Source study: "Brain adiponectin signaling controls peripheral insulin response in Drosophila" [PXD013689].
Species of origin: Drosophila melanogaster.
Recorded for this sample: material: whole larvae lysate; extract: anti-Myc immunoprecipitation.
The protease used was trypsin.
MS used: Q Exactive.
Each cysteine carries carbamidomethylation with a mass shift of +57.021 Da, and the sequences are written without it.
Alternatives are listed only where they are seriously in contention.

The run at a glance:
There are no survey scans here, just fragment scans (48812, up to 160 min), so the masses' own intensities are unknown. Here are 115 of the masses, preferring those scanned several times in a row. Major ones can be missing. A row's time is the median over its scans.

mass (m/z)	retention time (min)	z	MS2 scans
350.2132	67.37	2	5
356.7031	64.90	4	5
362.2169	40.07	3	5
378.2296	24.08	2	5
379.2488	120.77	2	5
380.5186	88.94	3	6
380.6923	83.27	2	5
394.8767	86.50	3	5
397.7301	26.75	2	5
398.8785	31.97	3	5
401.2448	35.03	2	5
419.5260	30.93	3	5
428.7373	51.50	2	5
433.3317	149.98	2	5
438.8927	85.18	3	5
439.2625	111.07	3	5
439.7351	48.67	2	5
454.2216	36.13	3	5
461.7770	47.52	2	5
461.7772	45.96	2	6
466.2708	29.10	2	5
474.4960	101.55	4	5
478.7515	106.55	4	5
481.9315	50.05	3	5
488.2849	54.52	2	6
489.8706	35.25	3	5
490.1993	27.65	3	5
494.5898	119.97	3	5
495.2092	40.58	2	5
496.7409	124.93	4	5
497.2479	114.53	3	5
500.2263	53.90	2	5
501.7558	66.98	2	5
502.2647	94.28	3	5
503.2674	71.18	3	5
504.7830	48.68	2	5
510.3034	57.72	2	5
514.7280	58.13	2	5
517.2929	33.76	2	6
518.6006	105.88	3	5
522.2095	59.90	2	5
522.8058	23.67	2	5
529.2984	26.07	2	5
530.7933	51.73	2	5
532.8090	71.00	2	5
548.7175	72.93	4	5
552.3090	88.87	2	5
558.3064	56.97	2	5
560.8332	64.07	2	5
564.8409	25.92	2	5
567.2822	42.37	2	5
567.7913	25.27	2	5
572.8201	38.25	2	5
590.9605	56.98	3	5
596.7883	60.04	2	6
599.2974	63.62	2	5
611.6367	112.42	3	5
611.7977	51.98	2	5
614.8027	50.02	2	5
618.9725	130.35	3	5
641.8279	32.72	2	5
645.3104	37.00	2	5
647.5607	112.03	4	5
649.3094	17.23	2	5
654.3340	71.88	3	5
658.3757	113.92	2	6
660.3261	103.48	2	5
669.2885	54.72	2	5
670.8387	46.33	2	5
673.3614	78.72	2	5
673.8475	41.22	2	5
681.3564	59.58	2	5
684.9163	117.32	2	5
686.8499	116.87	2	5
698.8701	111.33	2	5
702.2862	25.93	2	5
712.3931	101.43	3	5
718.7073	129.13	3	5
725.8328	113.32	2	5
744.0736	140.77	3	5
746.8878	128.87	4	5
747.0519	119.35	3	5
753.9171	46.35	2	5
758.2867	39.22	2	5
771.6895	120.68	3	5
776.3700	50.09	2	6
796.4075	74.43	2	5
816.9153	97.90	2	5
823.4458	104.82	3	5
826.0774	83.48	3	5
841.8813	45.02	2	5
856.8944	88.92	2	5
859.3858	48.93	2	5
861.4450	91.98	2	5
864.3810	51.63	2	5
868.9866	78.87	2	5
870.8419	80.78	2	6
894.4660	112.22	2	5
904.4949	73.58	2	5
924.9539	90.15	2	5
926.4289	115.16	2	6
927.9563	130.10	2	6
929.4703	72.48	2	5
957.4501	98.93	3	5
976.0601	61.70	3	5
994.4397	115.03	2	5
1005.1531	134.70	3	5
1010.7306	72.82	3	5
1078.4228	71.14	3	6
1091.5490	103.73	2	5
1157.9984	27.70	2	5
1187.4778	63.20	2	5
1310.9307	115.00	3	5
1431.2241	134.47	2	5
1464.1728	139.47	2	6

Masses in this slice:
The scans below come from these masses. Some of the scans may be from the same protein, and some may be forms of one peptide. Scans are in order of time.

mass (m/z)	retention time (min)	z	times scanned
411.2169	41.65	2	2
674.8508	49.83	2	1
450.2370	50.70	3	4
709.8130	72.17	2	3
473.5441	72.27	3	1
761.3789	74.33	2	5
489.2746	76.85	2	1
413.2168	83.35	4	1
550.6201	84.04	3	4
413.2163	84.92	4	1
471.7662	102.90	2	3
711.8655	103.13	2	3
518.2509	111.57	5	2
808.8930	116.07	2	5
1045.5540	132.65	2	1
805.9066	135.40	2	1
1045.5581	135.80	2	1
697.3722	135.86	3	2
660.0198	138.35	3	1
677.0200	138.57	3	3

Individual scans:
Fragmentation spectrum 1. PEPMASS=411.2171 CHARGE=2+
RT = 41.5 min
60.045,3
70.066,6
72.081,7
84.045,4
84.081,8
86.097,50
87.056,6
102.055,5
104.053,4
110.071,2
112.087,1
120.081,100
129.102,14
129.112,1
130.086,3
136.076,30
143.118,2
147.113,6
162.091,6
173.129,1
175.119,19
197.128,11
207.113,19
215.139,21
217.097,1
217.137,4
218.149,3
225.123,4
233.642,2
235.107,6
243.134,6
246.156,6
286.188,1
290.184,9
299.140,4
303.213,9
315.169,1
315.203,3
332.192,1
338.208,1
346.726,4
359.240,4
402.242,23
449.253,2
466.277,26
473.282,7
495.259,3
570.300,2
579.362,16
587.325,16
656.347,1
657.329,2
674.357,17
Ions assigned:
175.119: y1
246.156: y2
359.240: y3
473.282: y4
587.325: y5
674.357: y6
235.107: b2
570.300: y5-17
656.347: y6-18
657.329: y6-17
217.097: b2-18
207.113: a2
60.045: Imm-S
86.097: Imm-L/I
87.056: Imm-N
112.087: Imm-R-17
120.081: Imm-F
129.112: Imm-R
Peptide candidates:
- FSNNLAR (very strong, 99%)
Source protein: Phenoloxidase 2 (PPO2, Q9V521)

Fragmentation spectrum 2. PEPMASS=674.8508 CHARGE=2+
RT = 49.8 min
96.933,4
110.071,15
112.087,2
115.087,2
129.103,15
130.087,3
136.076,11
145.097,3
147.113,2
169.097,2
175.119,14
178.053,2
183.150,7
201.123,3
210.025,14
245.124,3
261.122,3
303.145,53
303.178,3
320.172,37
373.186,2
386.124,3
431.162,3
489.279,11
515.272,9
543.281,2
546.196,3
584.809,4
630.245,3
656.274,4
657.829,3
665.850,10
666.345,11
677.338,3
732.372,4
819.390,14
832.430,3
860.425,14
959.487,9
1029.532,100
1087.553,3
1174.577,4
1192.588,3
Ions assigned:
175.119: y1
489.279: y4
732.372: y6
819.390: y7
1029.532: y9
515.272: y9^2+
320.172: b2
860.425: b7
959.487: b8
1087.553: b9
1174.577: b10
245.124: y2-17
373.186: y3-17
584.809: y10-17^2+
303.145: b2-17
832.430: a7
665.850: prec-18^2+
666.345: prec-17^2+
201.123: int IS
112.087: Imm-R-17
136.076: Imm-Y
Peptide candidates:
- YRPISNEVQSR (very strong, 99%)
Source protein: Phenoloxidase 2 (PPO2, Q9V521)

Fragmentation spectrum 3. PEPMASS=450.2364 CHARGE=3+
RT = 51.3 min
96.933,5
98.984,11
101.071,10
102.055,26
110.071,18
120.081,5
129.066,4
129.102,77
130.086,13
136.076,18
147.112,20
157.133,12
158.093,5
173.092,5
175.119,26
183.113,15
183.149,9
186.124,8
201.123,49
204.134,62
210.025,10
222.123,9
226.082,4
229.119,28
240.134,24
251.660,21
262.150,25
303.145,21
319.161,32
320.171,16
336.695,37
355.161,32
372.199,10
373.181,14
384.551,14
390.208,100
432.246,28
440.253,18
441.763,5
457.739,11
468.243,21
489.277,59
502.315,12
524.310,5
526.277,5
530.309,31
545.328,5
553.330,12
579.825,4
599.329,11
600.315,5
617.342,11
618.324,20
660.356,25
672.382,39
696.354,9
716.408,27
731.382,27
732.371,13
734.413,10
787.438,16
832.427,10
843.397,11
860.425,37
The same neutral mass as scan 2, at another charge. Recurring here: scan 2's b2, b7, y1, y4 and y6.
Ions assigned:
175.119: y1
262.150: y2
390.208: y3
489.277: y4
618.324: y5
732.371: y6
320.171: b2
530.309: b4
617.342: b5
731.382: b6
860.425: b7
158.093: y1-17
372.199: y3-18
373.181: y3-17
457.739: y8-18^2+
303.145: b2-17
599.329: b5-18
600.315: b5-17
843.397: b7-17
502.315: a4
832.427: a7
101.071: Imm-Q
102.055: Imm-E
136.076: Imm-Y
Peptide candidates:
- YRPISNEVQSR (very strong, 99%)
Source protein: Phenoloxidase 2 (PPO2, Q9V521)

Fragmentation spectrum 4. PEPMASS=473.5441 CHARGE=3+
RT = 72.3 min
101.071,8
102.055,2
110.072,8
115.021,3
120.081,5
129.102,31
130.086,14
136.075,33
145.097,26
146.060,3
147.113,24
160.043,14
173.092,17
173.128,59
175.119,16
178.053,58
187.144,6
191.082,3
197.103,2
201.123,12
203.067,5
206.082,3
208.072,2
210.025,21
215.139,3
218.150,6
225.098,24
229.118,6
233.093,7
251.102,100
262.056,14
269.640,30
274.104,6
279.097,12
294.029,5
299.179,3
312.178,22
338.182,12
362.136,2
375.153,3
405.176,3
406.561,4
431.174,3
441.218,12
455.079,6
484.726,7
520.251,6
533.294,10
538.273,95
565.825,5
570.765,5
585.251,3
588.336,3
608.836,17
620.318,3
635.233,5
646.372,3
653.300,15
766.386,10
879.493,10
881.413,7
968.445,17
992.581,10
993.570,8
Ions assigned:
175.119: y1
312.178: y2
441.218: y3
538.273: y4
269.640: y4^2+
653.300: y5
766.386: y6
881.413: y7
968.445: y8
484.726: y8^2+
520.251: y9^2+
570.765: y10^2+
279.097: b2
362.136: b3-18
635.233: b6-18
251.102: a2
145.097: int TA-28
173.092: int TA
201.123: int DL-28
203.067: int SD
229.118: int DL
274.104: int ASD
375.153: int TASD
431.174: int SDLD
102.055: Imm-E
110.072: Imm-H
136.075: Imm-Y
Peptide candidates:
- DYTASDLDPEHR (very strong, 99%)
Source protein: Phenoloxidase 2 (PPO2, Q9V521)

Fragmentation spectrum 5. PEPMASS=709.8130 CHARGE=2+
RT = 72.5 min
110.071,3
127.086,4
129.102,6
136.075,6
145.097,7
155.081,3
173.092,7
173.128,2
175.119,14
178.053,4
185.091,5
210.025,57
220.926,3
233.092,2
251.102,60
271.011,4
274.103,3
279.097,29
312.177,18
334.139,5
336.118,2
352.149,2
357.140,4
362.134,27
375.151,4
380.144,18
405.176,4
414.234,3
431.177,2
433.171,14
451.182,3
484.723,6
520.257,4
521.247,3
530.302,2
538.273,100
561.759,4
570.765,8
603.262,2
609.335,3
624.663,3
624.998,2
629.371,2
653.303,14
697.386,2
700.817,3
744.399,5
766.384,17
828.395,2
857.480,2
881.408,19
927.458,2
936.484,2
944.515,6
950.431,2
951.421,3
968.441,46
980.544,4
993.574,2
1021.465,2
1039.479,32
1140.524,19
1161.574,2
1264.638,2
Same neutral mass as scan 4, in a different charge state and at about the same time. Shared peaks include that scan's y2, y4, y5, y6, y7, y8, y8^2+ and y10^2+.
Ions assigned:
175.119: y1
312.177: y2
538.273: y4
653.303: y5
766.384: y6
881.408: y7
968.441: y8
484.723: y8^2+
1039.479: y9
1140.524: y10
570.765: y10^2+
279.097: b2
380.144: b3
451.182: b4
520.257: y4-18
521.247: y4-17
950.431: y8-18
951.421: y8-17
1021.465: y9-18
561.759: y10-18^2+
362.134: b3-18
433.171: b4-18
251.102: a2
352.149: a3
145.097: int TA-28
155.081: int TA-18
173.092: int TA
274.103: int ASD
375.151: int TASD
431.177: int SDLD
110.071: Imm-H
136.075: Imm-Y
Peptide candidates:
- DYTASDLDPEHR (very strong, 99%)
Source protein: Phenoloxidase 2 (PPO2, Q9V521)

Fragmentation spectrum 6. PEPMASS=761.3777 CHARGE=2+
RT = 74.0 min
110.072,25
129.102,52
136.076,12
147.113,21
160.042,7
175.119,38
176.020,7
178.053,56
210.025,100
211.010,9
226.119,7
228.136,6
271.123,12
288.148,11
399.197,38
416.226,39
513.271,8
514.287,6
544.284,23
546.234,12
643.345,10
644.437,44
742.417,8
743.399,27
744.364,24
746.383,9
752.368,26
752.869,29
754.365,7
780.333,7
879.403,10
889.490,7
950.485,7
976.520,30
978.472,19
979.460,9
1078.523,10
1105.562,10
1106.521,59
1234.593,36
Ions assigned:
175.119: y1
416.226: y4
544.284: y5
643.345: y6
742.417: y7
889.490: y8
976.520: y9
1105.562: y10
288.148: b2
546.234: b4
780.333: b6
879.403: b7
978.472: b8
1106.521: b9
399.197: y4-17
271.123: b2-17
752.368: prec-18^2+
752.869: prec-17^2+
226.119: int QP
228.136: int VQ
Peptide candidates:
- MREESFVVQPGSR (very strong, 99%)
Source protein: Phenoloxidase 2 (PPO2, Q9V521)

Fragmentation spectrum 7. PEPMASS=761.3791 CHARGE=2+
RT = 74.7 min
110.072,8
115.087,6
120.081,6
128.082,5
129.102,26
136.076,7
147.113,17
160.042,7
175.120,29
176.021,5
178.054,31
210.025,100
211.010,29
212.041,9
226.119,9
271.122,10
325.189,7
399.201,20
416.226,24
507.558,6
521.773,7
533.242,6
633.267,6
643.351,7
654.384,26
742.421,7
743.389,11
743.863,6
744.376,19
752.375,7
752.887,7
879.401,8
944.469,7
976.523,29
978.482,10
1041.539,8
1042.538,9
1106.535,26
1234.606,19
The same precursor as scan 6. The peaks in common include scan 6's b7, b8, b9, y1, y4, y6, y7 and y9.
Ions assigned:
175.120: y1
416.226: y4
643.351: y6
742.421: y7
976.523: y9
1234.606: y11
633.267: b5
879.401: b7
978.482: b8
1106.535: b9
399.201: y4-17
271.122: b2-17
752.375: prec-18^2+
325.189: int VQP
120.081: Imm-F
Peptide candidates:
- MREESFVVQPGSR (very strong, 99%)
Source protein: Phenoloxidase 2 (PPO2, Q9V521)

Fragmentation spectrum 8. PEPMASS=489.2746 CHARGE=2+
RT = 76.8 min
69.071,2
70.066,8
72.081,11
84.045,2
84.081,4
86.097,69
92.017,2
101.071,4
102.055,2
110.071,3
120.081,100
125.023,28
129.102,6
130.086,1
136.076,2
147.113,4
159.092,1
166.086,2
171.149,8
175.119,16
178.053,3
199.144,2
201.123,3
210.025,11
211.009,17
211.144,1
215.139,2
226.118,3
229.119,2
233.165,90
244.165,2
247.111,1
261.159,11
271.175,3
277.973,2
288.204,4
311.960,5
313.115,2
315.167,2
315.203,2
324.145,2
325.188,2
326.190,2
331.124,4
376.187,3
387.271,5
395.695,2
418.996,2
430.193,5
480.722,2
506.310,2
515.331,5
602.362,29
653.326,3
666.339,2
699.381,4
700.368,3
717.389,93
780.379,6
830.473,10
Ions assigned:
175.119: y1
288.204: y2
387.271: y3
515.331: y4
602.362: y5
717.389: y6
830.473: y7
261.159: b2
376.187: b3
271.175: y2-17
699.381: y6-18
700.368: y6-17
233.165: a2
201.123: int ID-28
229.119: int ID
313.115: int DSQ-18
315.167: int SQV
331.124: int DSQ
430.193: int DSQV
72.081: Imm-V
84.045: Imm-Q-17
86.097: Imm-L/I
101.071: Imm-Q
120.081: Imm-F
Peptide candidates:
- FIDSQVIR (very strong, 99%)
Source protein: Phenoloxidase 2 (PPO2, Q9V521)

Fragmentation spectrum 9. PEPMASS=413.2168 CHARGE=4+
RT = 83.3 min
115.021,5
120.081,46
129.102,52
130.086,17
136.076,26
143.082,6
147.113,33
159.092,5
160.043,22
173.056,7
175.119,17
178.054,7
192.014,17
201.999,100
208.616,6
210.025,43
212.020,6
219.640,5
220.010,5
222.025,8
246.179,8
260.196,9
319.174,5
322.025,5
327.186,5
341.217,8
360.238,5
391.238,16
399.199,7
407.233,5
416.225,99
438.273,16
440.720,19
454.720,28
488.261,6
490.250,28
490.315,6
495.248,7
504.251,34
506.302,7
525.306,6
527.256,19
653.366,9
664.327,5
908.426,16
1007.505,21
Relative to scan 7, the neutral mass is about 128.09 Da heavier. Recurring here: that scan's y1 and y4. Moved by the same mass: that scan's b7 to 1007.505 (b8 here).
Ions assigned:
175.119: y1
319.174: y3
416.225: y4
208.616: y4^2+
908.426: b7
454.720: b7^2+
1007.505: b8
504.251: b8^2+
399.199: y4-17
527.256: y5-17
495.248: b8-18^2+
120.081: Imm-F
Peptide candidates:
- KMREESFVVQPGSR (strong, 90%)
Source protein: Phenoloxidase 2 (PPO2, Q9V521)

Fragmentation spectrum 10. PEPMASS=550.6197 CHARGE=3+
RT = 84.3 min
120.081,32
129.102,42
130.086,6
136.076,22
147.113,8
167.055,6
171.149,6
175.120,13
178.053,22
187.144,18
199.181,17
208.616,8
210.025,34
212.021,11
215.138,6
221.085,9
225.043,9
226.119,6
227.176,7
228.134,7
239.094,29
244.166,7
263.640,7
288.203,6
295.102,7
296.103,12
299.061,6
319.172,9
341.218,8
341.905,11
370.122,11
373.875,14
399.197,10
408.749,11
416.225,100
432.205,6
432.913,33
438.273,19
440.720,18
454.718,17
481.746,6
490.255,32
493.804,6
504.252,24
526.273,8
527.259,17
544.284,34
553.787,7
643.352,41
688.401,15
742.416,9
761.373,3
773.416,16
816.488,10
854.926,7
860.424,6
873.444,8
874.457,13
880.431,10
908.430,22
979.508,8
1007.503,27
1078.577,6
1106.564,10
Same neutral mass as scan 9, at another charge. The peaks in common include scan 9's b7, b7^2+, b8, b8^2+, y1, y3, y4 and y4^2+.
Ions assigned:
175.120: y1
319.172: y3
416.225: y4
208.616: y4^2+
544.284: y5
643.352: y6
742.416: y7
908.430: b7
454.718: b7^2+
1007.503: b8
504.252: b8^2+
1106.564: b9
553.787: b9^2+
399.197: y4-17
526.273: y5-18
527.259: y5-17
263.640: y5-18^2+
880.431: a7
979.508: a8
1078.577: a9
226.119: int QP
228.134: int VQ
120.081: Imm-F
Peptide candidates:
- KMREESFVVQPGSR (very strong, 99%)
Source protein: Phenoloxidase 2 (PPO2, Q9V521)

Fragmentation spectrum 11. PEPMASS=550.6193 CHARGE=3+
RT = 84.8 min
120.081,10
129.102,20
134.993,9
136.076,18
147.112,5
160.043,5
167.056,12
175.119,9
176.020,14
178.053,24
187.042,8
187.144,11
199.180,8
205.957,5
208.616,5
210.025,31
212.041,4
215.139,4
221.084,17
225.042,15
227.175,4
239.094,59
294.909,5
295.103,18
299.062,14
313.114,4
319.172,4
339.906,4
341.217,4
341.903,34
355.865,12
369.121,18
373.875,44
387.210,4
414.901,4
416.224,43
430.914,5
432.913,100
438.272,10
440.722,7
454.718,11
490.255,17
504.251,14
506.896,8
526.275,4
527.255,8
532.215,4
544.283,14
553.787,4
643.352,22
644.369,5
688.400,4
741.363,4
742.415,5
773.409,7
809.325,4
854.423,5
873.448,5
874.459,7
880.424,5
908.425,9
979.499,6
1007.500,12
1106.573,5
The same precursor as scan 10. Shared peaks include scan 10's b9^2+, y1, y3, y4, y4^2+, y5, y6 and y7.
Ions assigned:
175.119: y1
319.172: y3
416.224: y4
208.616: y4^2+
544.283: y5
643.352: y6
742.415: y7
908.425: b7
454.718: b7^2+
1007.500: b8
504.251: b8^2+
1106.573: b9
553.787: b9^2+
526.275: y5-18
527.255: y5-17
979.499: a8
120.081: Imm-F
Peptide candidates:
- KMREESFVVQPGSR (strong, 90%)
Source protein: Phenoloxidase 2 (PPO2, Q9V521)

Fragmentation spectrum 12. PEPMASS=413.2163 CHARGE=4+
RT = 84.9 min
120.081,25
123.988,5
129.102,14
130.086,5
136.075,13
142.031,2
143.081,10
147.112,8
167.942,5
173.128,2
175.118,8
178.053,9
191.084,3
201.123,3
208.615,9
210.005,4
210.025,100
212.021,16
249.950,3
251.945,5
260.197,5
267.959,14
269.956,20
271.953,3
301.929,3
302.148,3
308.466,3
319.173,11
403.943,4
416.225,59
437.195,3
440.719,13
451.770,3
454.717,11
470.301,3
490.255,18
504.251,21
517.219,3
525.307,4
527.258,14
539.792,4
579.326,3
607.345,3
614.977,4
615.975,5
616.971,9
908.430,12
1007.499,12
Same neutral mass as scan 11, at another charge and at about the same time. The peaks in common include scan 11's b7, b7^2+, b8, b8^2+, y1, y3, y4 and y4^2+.
Ions assigned:
175.118: y1
319.173: y3
416.225: y4
208.615: y4^2+
908.430: b7
454.717: b7^2+
1007.499: b8
504.251: b8^2+
302.148: y3-17
527.258: y5-17
120.081: Imm-F
Peptide candidates:
- KMREESFVVQPGSR (strong, 90%)
Source protein: Phenoloxidase 2 (PPO2, Q9V521)

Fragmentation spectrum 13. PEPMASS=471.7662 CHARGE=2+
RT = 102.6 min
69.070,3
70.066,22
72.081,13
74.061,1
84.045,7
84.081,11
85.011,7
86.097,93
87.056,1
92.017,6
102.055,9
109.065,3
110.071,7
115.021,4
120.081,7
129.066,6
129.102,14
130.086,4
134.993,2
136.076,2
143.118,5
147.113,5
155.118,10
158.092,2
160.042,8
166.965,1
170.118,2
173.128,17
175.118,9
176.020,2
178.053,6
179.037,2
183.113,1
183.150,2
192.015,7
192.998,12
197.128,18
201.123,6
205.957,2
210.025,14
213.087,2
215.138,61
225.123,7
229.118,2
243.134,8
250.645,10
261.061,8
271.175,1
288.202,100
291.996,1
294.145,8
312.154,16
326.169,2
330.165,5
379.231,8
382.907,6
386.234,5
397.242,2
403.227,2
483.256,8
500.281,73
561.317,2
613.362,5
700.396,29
Ions assigned:
175.118: y1
288.202: y2
403.227: y3
500.281: y4
250.645: y4^2+
613.362: y5
700.396: y6
243.134: b2
330.165: b3
158.092: y1-17
271.175: y2-17
483.256: y4-17
225.123: b2-18
312.154: b3-18
102.055: a1
215.138: a2
173.128: int IS-28
183.113: int IS-18
201.123: int IS
213.087: int PD
229.118: int DL
326.169: int IPD
70.066: Imm-P
84.045: Imm-E-18
86.097: Imm-L/I
Peptide candidates:
- EISIPDLR (very strong, 99%)
Source protein: Phenoloxidase 2 (PPO2, Q9V521)

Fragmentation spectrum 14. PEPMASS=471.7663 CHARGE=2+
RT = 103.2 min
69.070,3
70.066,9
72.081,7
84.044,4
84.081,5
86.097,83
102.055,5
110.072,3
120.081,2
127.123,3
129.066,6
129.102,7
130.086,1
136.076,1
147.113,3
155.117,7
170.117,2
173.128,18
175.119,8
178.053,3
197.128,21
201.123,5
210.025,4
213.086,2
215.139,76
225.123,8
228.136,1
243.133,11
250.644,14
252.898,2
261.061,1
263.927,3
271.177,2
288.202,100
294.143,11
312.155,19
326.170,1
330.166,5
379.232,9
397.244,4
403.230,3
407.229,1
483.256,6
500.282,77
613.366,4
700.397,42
Same precursor as scan 13. The peaks in common include scan 13's b3, y1, y2, y3, y4, y4^2+, y5 and y6.
Ions assigned:
175.119: y1
288.202: y2
403.230: y3
500.282: y4
250.644: y4^2+
613.366: y5
700.397: y6
243.133: b2
330.166: b3
271.177: y2-17
483.256: y4-17
225.123: b2-18
312.155: b3-18
102.055: a1
215.139: a2
173.128: int IS-28
201.123: int IS
213.086: int PD
326.170: int IPD
70.066: Imm-P
84.044: Imm-E-18
86.097: Imm-L/I
Peptide candidates:
- EISIPDLR (strong, 90%)
Source protein: Phenoloxidase 2 (PPO2, Q9V521)

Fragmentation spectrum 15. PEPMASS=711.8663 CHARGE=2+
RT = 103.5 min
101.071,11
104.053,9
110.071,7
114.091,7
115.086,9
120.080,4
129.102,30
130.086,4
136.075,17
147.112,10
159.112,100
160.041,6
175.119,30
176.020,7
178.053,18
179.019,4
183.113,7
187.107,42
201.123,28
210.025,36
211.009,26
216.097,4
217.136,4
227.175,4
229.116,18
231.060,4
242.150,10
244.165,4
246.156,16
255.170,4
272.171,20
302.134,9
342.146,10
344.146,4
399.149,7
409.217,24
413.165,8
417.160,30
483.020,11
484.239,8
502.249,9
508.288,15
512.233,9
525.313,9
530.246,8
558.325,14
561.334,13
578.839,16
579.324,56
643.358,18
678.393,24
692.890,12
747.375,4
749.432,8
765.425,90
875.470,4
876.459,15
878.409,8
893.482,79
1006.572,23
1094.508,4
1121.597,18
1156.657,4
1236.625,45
Ions assigned:
175.119: y1
246.156: y2
409.217: y3
508.288: y4
579.324: y5
678.393: y6
765.425: y7
893.482: y8
1006.572: y9
1121.597: y10
1236.625: y11
187.107: b2
302.134: b3
417.160: b4
530.246: b5
875.470: y8-18
876.459: y8-17
399.149: b4-18
512.233: b5-18
159.112: a2
502.249: a5
201.123: int DL-28
216.097: int QS
229.116: int DL
231.060: int DD
242.150: int LQ
344.146: int DDL
101.071: Imm-Q
136.075: Imm-Y
Peptide candidates:
- SVDDLQSVAVYAR (very strong, 99%)
Source protein: Phenoloxidase 2 (PPO2, Q9V521)

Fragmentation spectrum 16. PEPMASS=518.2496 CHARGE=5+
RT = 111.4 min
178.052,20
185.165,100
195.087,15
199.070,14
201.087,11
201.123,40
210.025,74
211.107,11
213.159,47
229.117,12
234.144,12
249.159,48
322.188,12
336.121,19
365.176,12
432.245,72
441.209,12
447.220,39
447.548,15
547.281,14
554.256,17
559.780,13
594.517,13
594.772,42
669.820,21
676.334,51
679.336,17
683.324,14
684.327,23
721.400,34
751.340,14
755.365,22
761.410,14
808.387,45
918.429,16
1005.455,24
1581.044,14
Ions assigned:
234.144: y2
432.245: y4
684.327: y6
755.365: y7
918.429: y8
1005.455: y9
559.780: y10^2+
213.159: b2
185.165: a2
336.121: int YGD
Peptide candidates:
- VLYGDLHNN[Deamidated]GHTFISYAHDPTSK (moderate, 75%)
- VLYGDLHN[Deamidated]NGHTFISYAHDPTSK (very weak, 15%)
Source protein: Phenoloxidase 2 (PPO2, Q9V521)

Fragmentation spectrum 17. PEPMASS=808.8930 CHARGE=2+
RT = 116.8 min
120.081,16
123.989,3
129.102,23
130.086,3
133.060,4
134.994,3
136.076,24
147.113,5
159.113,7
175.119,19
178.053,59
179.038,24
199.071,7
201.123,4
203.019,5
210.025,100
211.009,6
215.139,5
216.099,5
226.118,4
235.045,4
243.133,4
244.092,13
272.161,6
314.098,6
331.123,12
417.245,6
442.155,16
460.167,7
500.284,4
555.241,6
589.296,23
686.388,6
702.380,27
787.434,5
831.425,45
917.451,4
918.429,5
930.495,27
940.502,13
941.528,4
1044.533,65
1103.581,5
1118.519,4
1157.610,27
Ions assigned:
175.119: y1
417.245: y3
589.296: y5
702.380: y6
831.425: y7
930.495: y8
1044.533: y9
1157.610: y10
460.167: b4
199.071: b2-18
314.098: b3-18
442.155: b4-18
555.241: b5-18
215.139: int EI-28
216.099: int DQ-28
243.133: int EI
244.092: int DQ
331.123: int SDQ
Peptide candidates:
- ESDQLNVEIGDLER (very strong, 99%)
Source protein: Phenoloxidase 2 (PPO2, Q9V521)

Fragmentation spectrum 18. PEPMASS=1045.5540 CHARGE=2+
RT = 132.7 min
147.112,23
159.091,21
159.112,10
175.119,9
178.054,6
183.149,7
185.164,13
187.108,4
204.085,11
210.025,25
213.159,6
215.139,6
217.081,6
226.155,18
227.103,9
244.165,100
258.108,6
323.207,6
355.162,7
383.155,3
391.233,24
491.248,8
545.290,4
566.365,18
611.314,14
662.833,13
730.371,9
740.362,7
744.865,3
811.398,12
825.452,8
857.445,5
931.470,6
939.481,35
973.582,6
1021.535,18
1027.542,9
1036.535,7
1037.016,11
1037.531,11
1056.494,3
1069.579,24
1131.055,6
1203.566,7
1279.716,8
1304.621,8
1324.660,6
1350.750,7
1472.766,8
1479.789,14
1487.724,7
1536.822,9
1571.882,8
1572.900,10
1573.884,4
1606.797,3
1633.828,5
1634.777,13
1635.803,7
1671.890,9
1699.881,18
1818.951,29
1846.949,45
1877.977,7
Ions assigned:
147.112: y1
244.165: y2
391.233: y3
611.314: y5
740.362: y6
811.398: y7
1021.535: y9
1633.828: y14
939.481: y16^2+
213.159: b2
1069.579: b9
1279.716: b11
1350.750: b12
1479.789: b13
1536.822: b14
1699.881: b15
1846.949: b16
226.155: y2-18
185.164: a2
1671.890: a15
1818.951: a16
258.108: int AEG
Peptide candidates:
- VLPFNNLRDPIAEGYFPK (very strong, 99%)
Source protein: Phenoloxidase 2 (PPO2, Q9V521)

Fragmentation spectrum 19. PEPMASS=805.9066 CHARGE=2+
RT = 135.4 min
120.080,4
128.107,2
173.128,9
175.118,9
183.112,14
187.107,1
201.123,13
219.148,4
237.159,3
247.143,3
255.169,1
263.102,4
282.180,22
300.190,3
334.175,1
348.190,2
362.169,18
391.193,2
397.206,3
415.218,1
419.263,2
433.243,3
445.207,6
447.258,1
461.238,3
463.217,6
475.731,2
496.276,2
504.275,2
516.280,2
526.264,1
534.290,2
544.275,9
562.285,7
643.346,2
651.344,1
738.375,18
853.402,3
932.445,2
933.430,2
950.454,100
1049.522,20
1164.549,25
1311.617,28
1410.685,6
Ions assigned:
175.118: y1
391.193: y3
504.275: y4
651.344: y5
738.375: y6
853.402: y7
950.454: y8
475.731: y8^2+
1049.522: y9
1164.549: y10
1311.617: y11
1410.685: y12
201.123: b2
300.190: b3
447.258: b4
562.285: b5
932.445: y8-18
933.430: y8-17
183.112: b2-18
282.180: b3-18
544.275: b5-18
643.346: b6-18
173.128: a2
419.263: a4
534.290: a5
219.148: int VF-28
247.143: int VF
263.102: int FD
348.190: int TVF
362.169: int VFD
461.238: int VFDV
463.217: int TVFD
120.080: Imm-F
Peptide candidates:
- VTVFDVPDSFLTDR (very strong, 99%)
Source protein: Phenoloxidase 2 (PPO2, Q9V521)

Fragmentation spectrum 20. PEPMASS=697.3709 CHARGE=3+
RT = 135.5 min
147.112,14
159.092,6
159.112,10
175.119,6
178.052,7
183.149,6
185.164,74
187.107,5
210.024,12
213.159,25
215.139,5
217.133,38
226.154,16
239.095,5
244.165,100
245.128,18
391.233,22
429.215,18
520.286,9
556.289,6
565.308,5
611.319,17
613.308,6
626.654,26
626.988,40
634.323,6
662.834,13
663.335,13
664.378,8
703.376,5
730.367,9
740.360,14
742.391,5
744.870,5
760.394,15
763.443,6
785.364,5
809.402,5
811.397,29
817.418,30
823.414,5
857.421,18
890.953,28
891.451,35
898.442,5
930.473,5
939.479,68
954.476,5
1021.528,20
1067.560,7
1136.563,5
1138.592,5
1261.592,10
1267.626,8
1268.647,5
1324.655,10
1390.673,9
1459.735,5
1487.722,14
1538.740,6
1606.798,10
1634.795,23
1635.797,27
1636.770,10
The same neutral mass as scan 18, at another charge, but 3 min later. Shared peaks include that scan's y1, y2, y3, y5, y6, y7, y9 and y16^2+.
Ions assigned:
147.112: y1
244.165: y2
391.233: y3
611.319: y5
740.360: y6
811.397: y7
1021.528: y9
1136.563: y10
703.376: y12^2+
760.394: y13^2+
817.418: y14^2+
890.953: y15^2+
939.479: y16^2+
626.654: y16^3+
213.159: b2
226.154: y2-18
930.473: y16-18^2+
185.164: a2
217.133: int PF-28
245.128: int PF
626.988: y16^3+ isotope
891.451: y15^2+ isotope
Peptide candidates:
- VLPFNNLRDPIAEGYFPK (very strong, 99%)
Source protein: Phenoloxidase 2 (PPO2, Q9V521)

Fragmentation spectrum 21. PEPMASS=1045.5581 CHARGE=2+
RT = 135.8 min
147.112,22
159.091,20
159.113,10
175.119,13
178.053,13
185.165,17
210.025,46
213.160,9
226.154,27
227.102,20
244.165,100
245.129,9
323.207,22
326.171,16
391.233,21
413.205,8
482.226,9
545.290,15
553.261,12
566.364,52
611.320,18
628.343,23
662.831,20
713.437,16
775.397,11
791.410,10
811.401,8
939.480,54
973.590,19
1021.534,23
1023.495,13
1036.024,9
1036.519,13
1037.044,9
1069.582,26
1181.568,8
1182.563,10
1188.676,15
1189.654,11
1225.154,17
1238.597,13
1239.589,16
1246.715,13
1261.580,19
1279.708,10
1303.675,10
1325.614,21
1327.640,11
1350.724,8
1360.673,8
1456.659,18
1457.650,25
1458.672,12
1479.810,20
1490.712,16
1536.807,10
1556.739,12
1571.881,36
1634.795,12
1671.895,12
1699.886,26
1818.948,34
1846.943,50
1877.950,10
The same precursor as scan 18, but 3 min later. Recurring here: that scan's b16, y1, y2, y3, y5, y7, y9 and y16^2+.
Ions assigned:
147.112: y1
244.165: y2
391.233: y3
611.320: y5
811.401: y7
1021.534: y9
1877.950: y16
939.480: y16^2+
213.160: b2
1069.582: b9
1279.708: b11
1479.810: b13
1536.807: b14
1699.886: b15
1846.943: b16
226.154: y2-18
185.165: a2
1818.948: a16
1037.044: prec-17^2+
326.171: int DPI
Peptide candidates:
- VLPFNNLRDPIAEGYFPK (strong, 90%)
Source protein: Phenoloxidase 2 (PPO2, Q9V521)

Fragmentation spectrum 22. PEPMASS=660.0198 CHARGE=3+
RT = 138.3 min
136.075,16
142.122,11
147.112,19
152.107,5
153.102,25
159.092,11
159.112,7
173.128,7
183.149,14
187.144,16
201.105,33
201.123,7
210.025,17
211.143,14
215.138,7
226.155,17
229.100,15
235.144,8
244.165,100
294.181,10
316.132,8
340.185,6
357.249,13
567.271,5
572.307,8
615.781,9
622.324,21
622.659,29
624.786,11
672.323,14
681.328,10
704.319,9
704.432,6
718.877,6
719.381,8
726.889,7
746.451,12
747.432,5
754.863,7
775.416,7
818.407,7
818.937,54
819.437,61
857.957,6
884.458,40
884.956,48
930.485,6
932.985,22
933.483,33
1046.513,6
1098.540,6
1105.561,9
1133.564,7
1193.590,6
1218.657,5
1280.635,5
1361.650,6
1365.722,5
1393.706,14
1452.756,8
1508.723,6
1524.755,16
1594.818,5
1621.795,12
Ions assigned:
147.112: y1
244.165: y2
357.249: y3
704.432: y6
718.877: y12^2+
775.416: y13^2+
818.937: y14^2+
884.458: y15^2+
932.985: y16^2+
622.324: y16^3+
211.143: b2
1361.650: b12
681.328: b12^2+
1621.795: b14
226.155: y2-18
672.323: b12-18^2+
183.149: a2
316.132: int PMS
622.659: y16^3+ isotope
719.381: y12^2+ isotope
819.437: y14^2+ isotope
884.956: y15^2+ isotope
933.483: y16^2+ isotope
Peptide candidates:
- IPMSLGRDEQFSLFLPK (very strong, 99%)
Source protein: Phenoloxidase 2 (PPO2, Q9V521)

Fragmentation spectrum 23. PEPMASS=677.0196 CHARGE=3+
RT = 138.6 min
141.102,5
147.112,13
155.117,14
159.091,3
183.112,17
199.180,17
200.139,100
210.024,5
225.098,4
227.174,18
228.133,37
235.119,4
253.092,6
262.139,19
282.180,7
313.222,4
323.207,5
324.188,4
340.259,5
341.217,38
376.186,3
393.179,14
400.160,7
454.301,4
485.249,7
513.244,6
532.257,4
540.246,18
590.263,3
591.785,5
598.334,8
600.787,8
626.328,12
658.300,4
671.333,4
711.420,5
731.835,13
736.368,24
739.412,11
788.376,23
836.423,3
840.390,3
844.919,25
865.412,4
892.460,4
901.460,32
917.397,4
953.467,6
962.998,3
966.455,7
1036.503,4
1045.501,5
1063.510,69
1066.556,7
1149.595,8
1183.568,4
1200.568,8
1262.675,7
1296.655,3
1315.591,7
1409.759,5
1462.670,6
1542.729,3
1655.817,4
Ions assigned:
147.112: y1
262.139: y2
393.179: y3
540.246: y4
736.368: y6
865.412: y7
966.455: y8
1063.510: y9
532.257: y9^2+
1200.568: y10
600.787: y10^2+
1315.591: y11
658.300: y11^2+
1462.670: y12
731.835: y12^2+
788.376: y13^2+
844.919: y14^2+
901.460: y15^2+
228.133: b2
341.217: b3
454.301: b4
1045.501: y9-18
591.785: y10-18^2+
892.460: y15-18^2+
323.207: b3-18
324.188: b3-17
200.139: a2
313.222: a3
199.180: int LL-28
225.098: int DH-28
227.174: int LL
235.119: int HP
253.092: int DH
340.259: int LLL
376.186: int LFD
400.160: int FDH
513.244: int LFDH
590.263: int PVFMD
671.333: int PTEPVF
Peptide candidates:
- NLLLLFDHPTEPVFMDK (very strong, 99%)
Source protein: Phenoloxidase 2 (PPO2, Q9V521) (or a close relative)

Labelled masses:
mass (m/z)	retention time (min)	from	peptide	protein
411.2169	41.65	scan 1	FSNNLAR	PPO2
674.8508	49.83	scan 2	YRPISNEVQSR	PPO2
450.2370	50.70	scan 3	YRPISNEVQSR	PPO2
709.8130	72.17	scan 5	DYTASDLDPEHR	PPO2
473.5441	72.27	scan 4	DYTASDLDPEHR	PPO2
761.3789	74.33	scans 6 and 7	MREESFVVQPGSR	PPO2
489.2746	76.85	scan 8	FIDSQVIR	PPO2
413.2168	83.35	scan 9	KMREESFVVQPGSR	PPO2
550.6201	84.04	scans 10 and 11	KMREESFVVQPGSR	PPO2
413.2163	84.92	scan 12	KMREESFVVQPGSR	PPO2
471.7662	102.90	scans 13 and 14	EISIPDLR	PPO2
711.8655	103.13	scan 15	SVDDLQSVAVYAR	PPO2
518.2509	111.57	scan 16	VLYGDLHNN[Deamidated]GHTFISYAHDPTSK (uncertain)	PPO2
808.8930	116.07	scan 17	ESDQLNVEIGDLER	PPO2
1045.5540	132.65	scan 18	VLPFNNLRDPIAEGYFPK	PPO2
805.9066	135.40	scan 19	VTVFDVPDSFLTDR	PPO2
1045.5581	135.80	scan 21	VLPFNNLRDPIAEGYFPK	PPO2
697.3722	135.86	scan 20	VLPFNNLRDPIAEGYFPK	PPO2
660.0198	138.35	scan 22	IPMSLGRDEQFSLFLPK	PPO2
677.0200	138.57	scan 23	NLLLLFDHPTEPVFMDK	PPO2 (or a close relative)

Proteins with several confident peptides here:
- Scans 1, 2, 3, 4, 5, 6, 7, 8, 9, 10, 11, 12, 13, 14, 15, 16, 17, 18, 19, 20, 21, 22 and 23: 14 peptides of Phenoloxidase 2 (PPO2, Q9V521). These scans cover residues 6-22, 26-50, 63-87, 104-116, 154-175, 183-194, 250-274, 299-312 and 359-381 of its 684 residues. 1 of the peptides could also come from a close relative.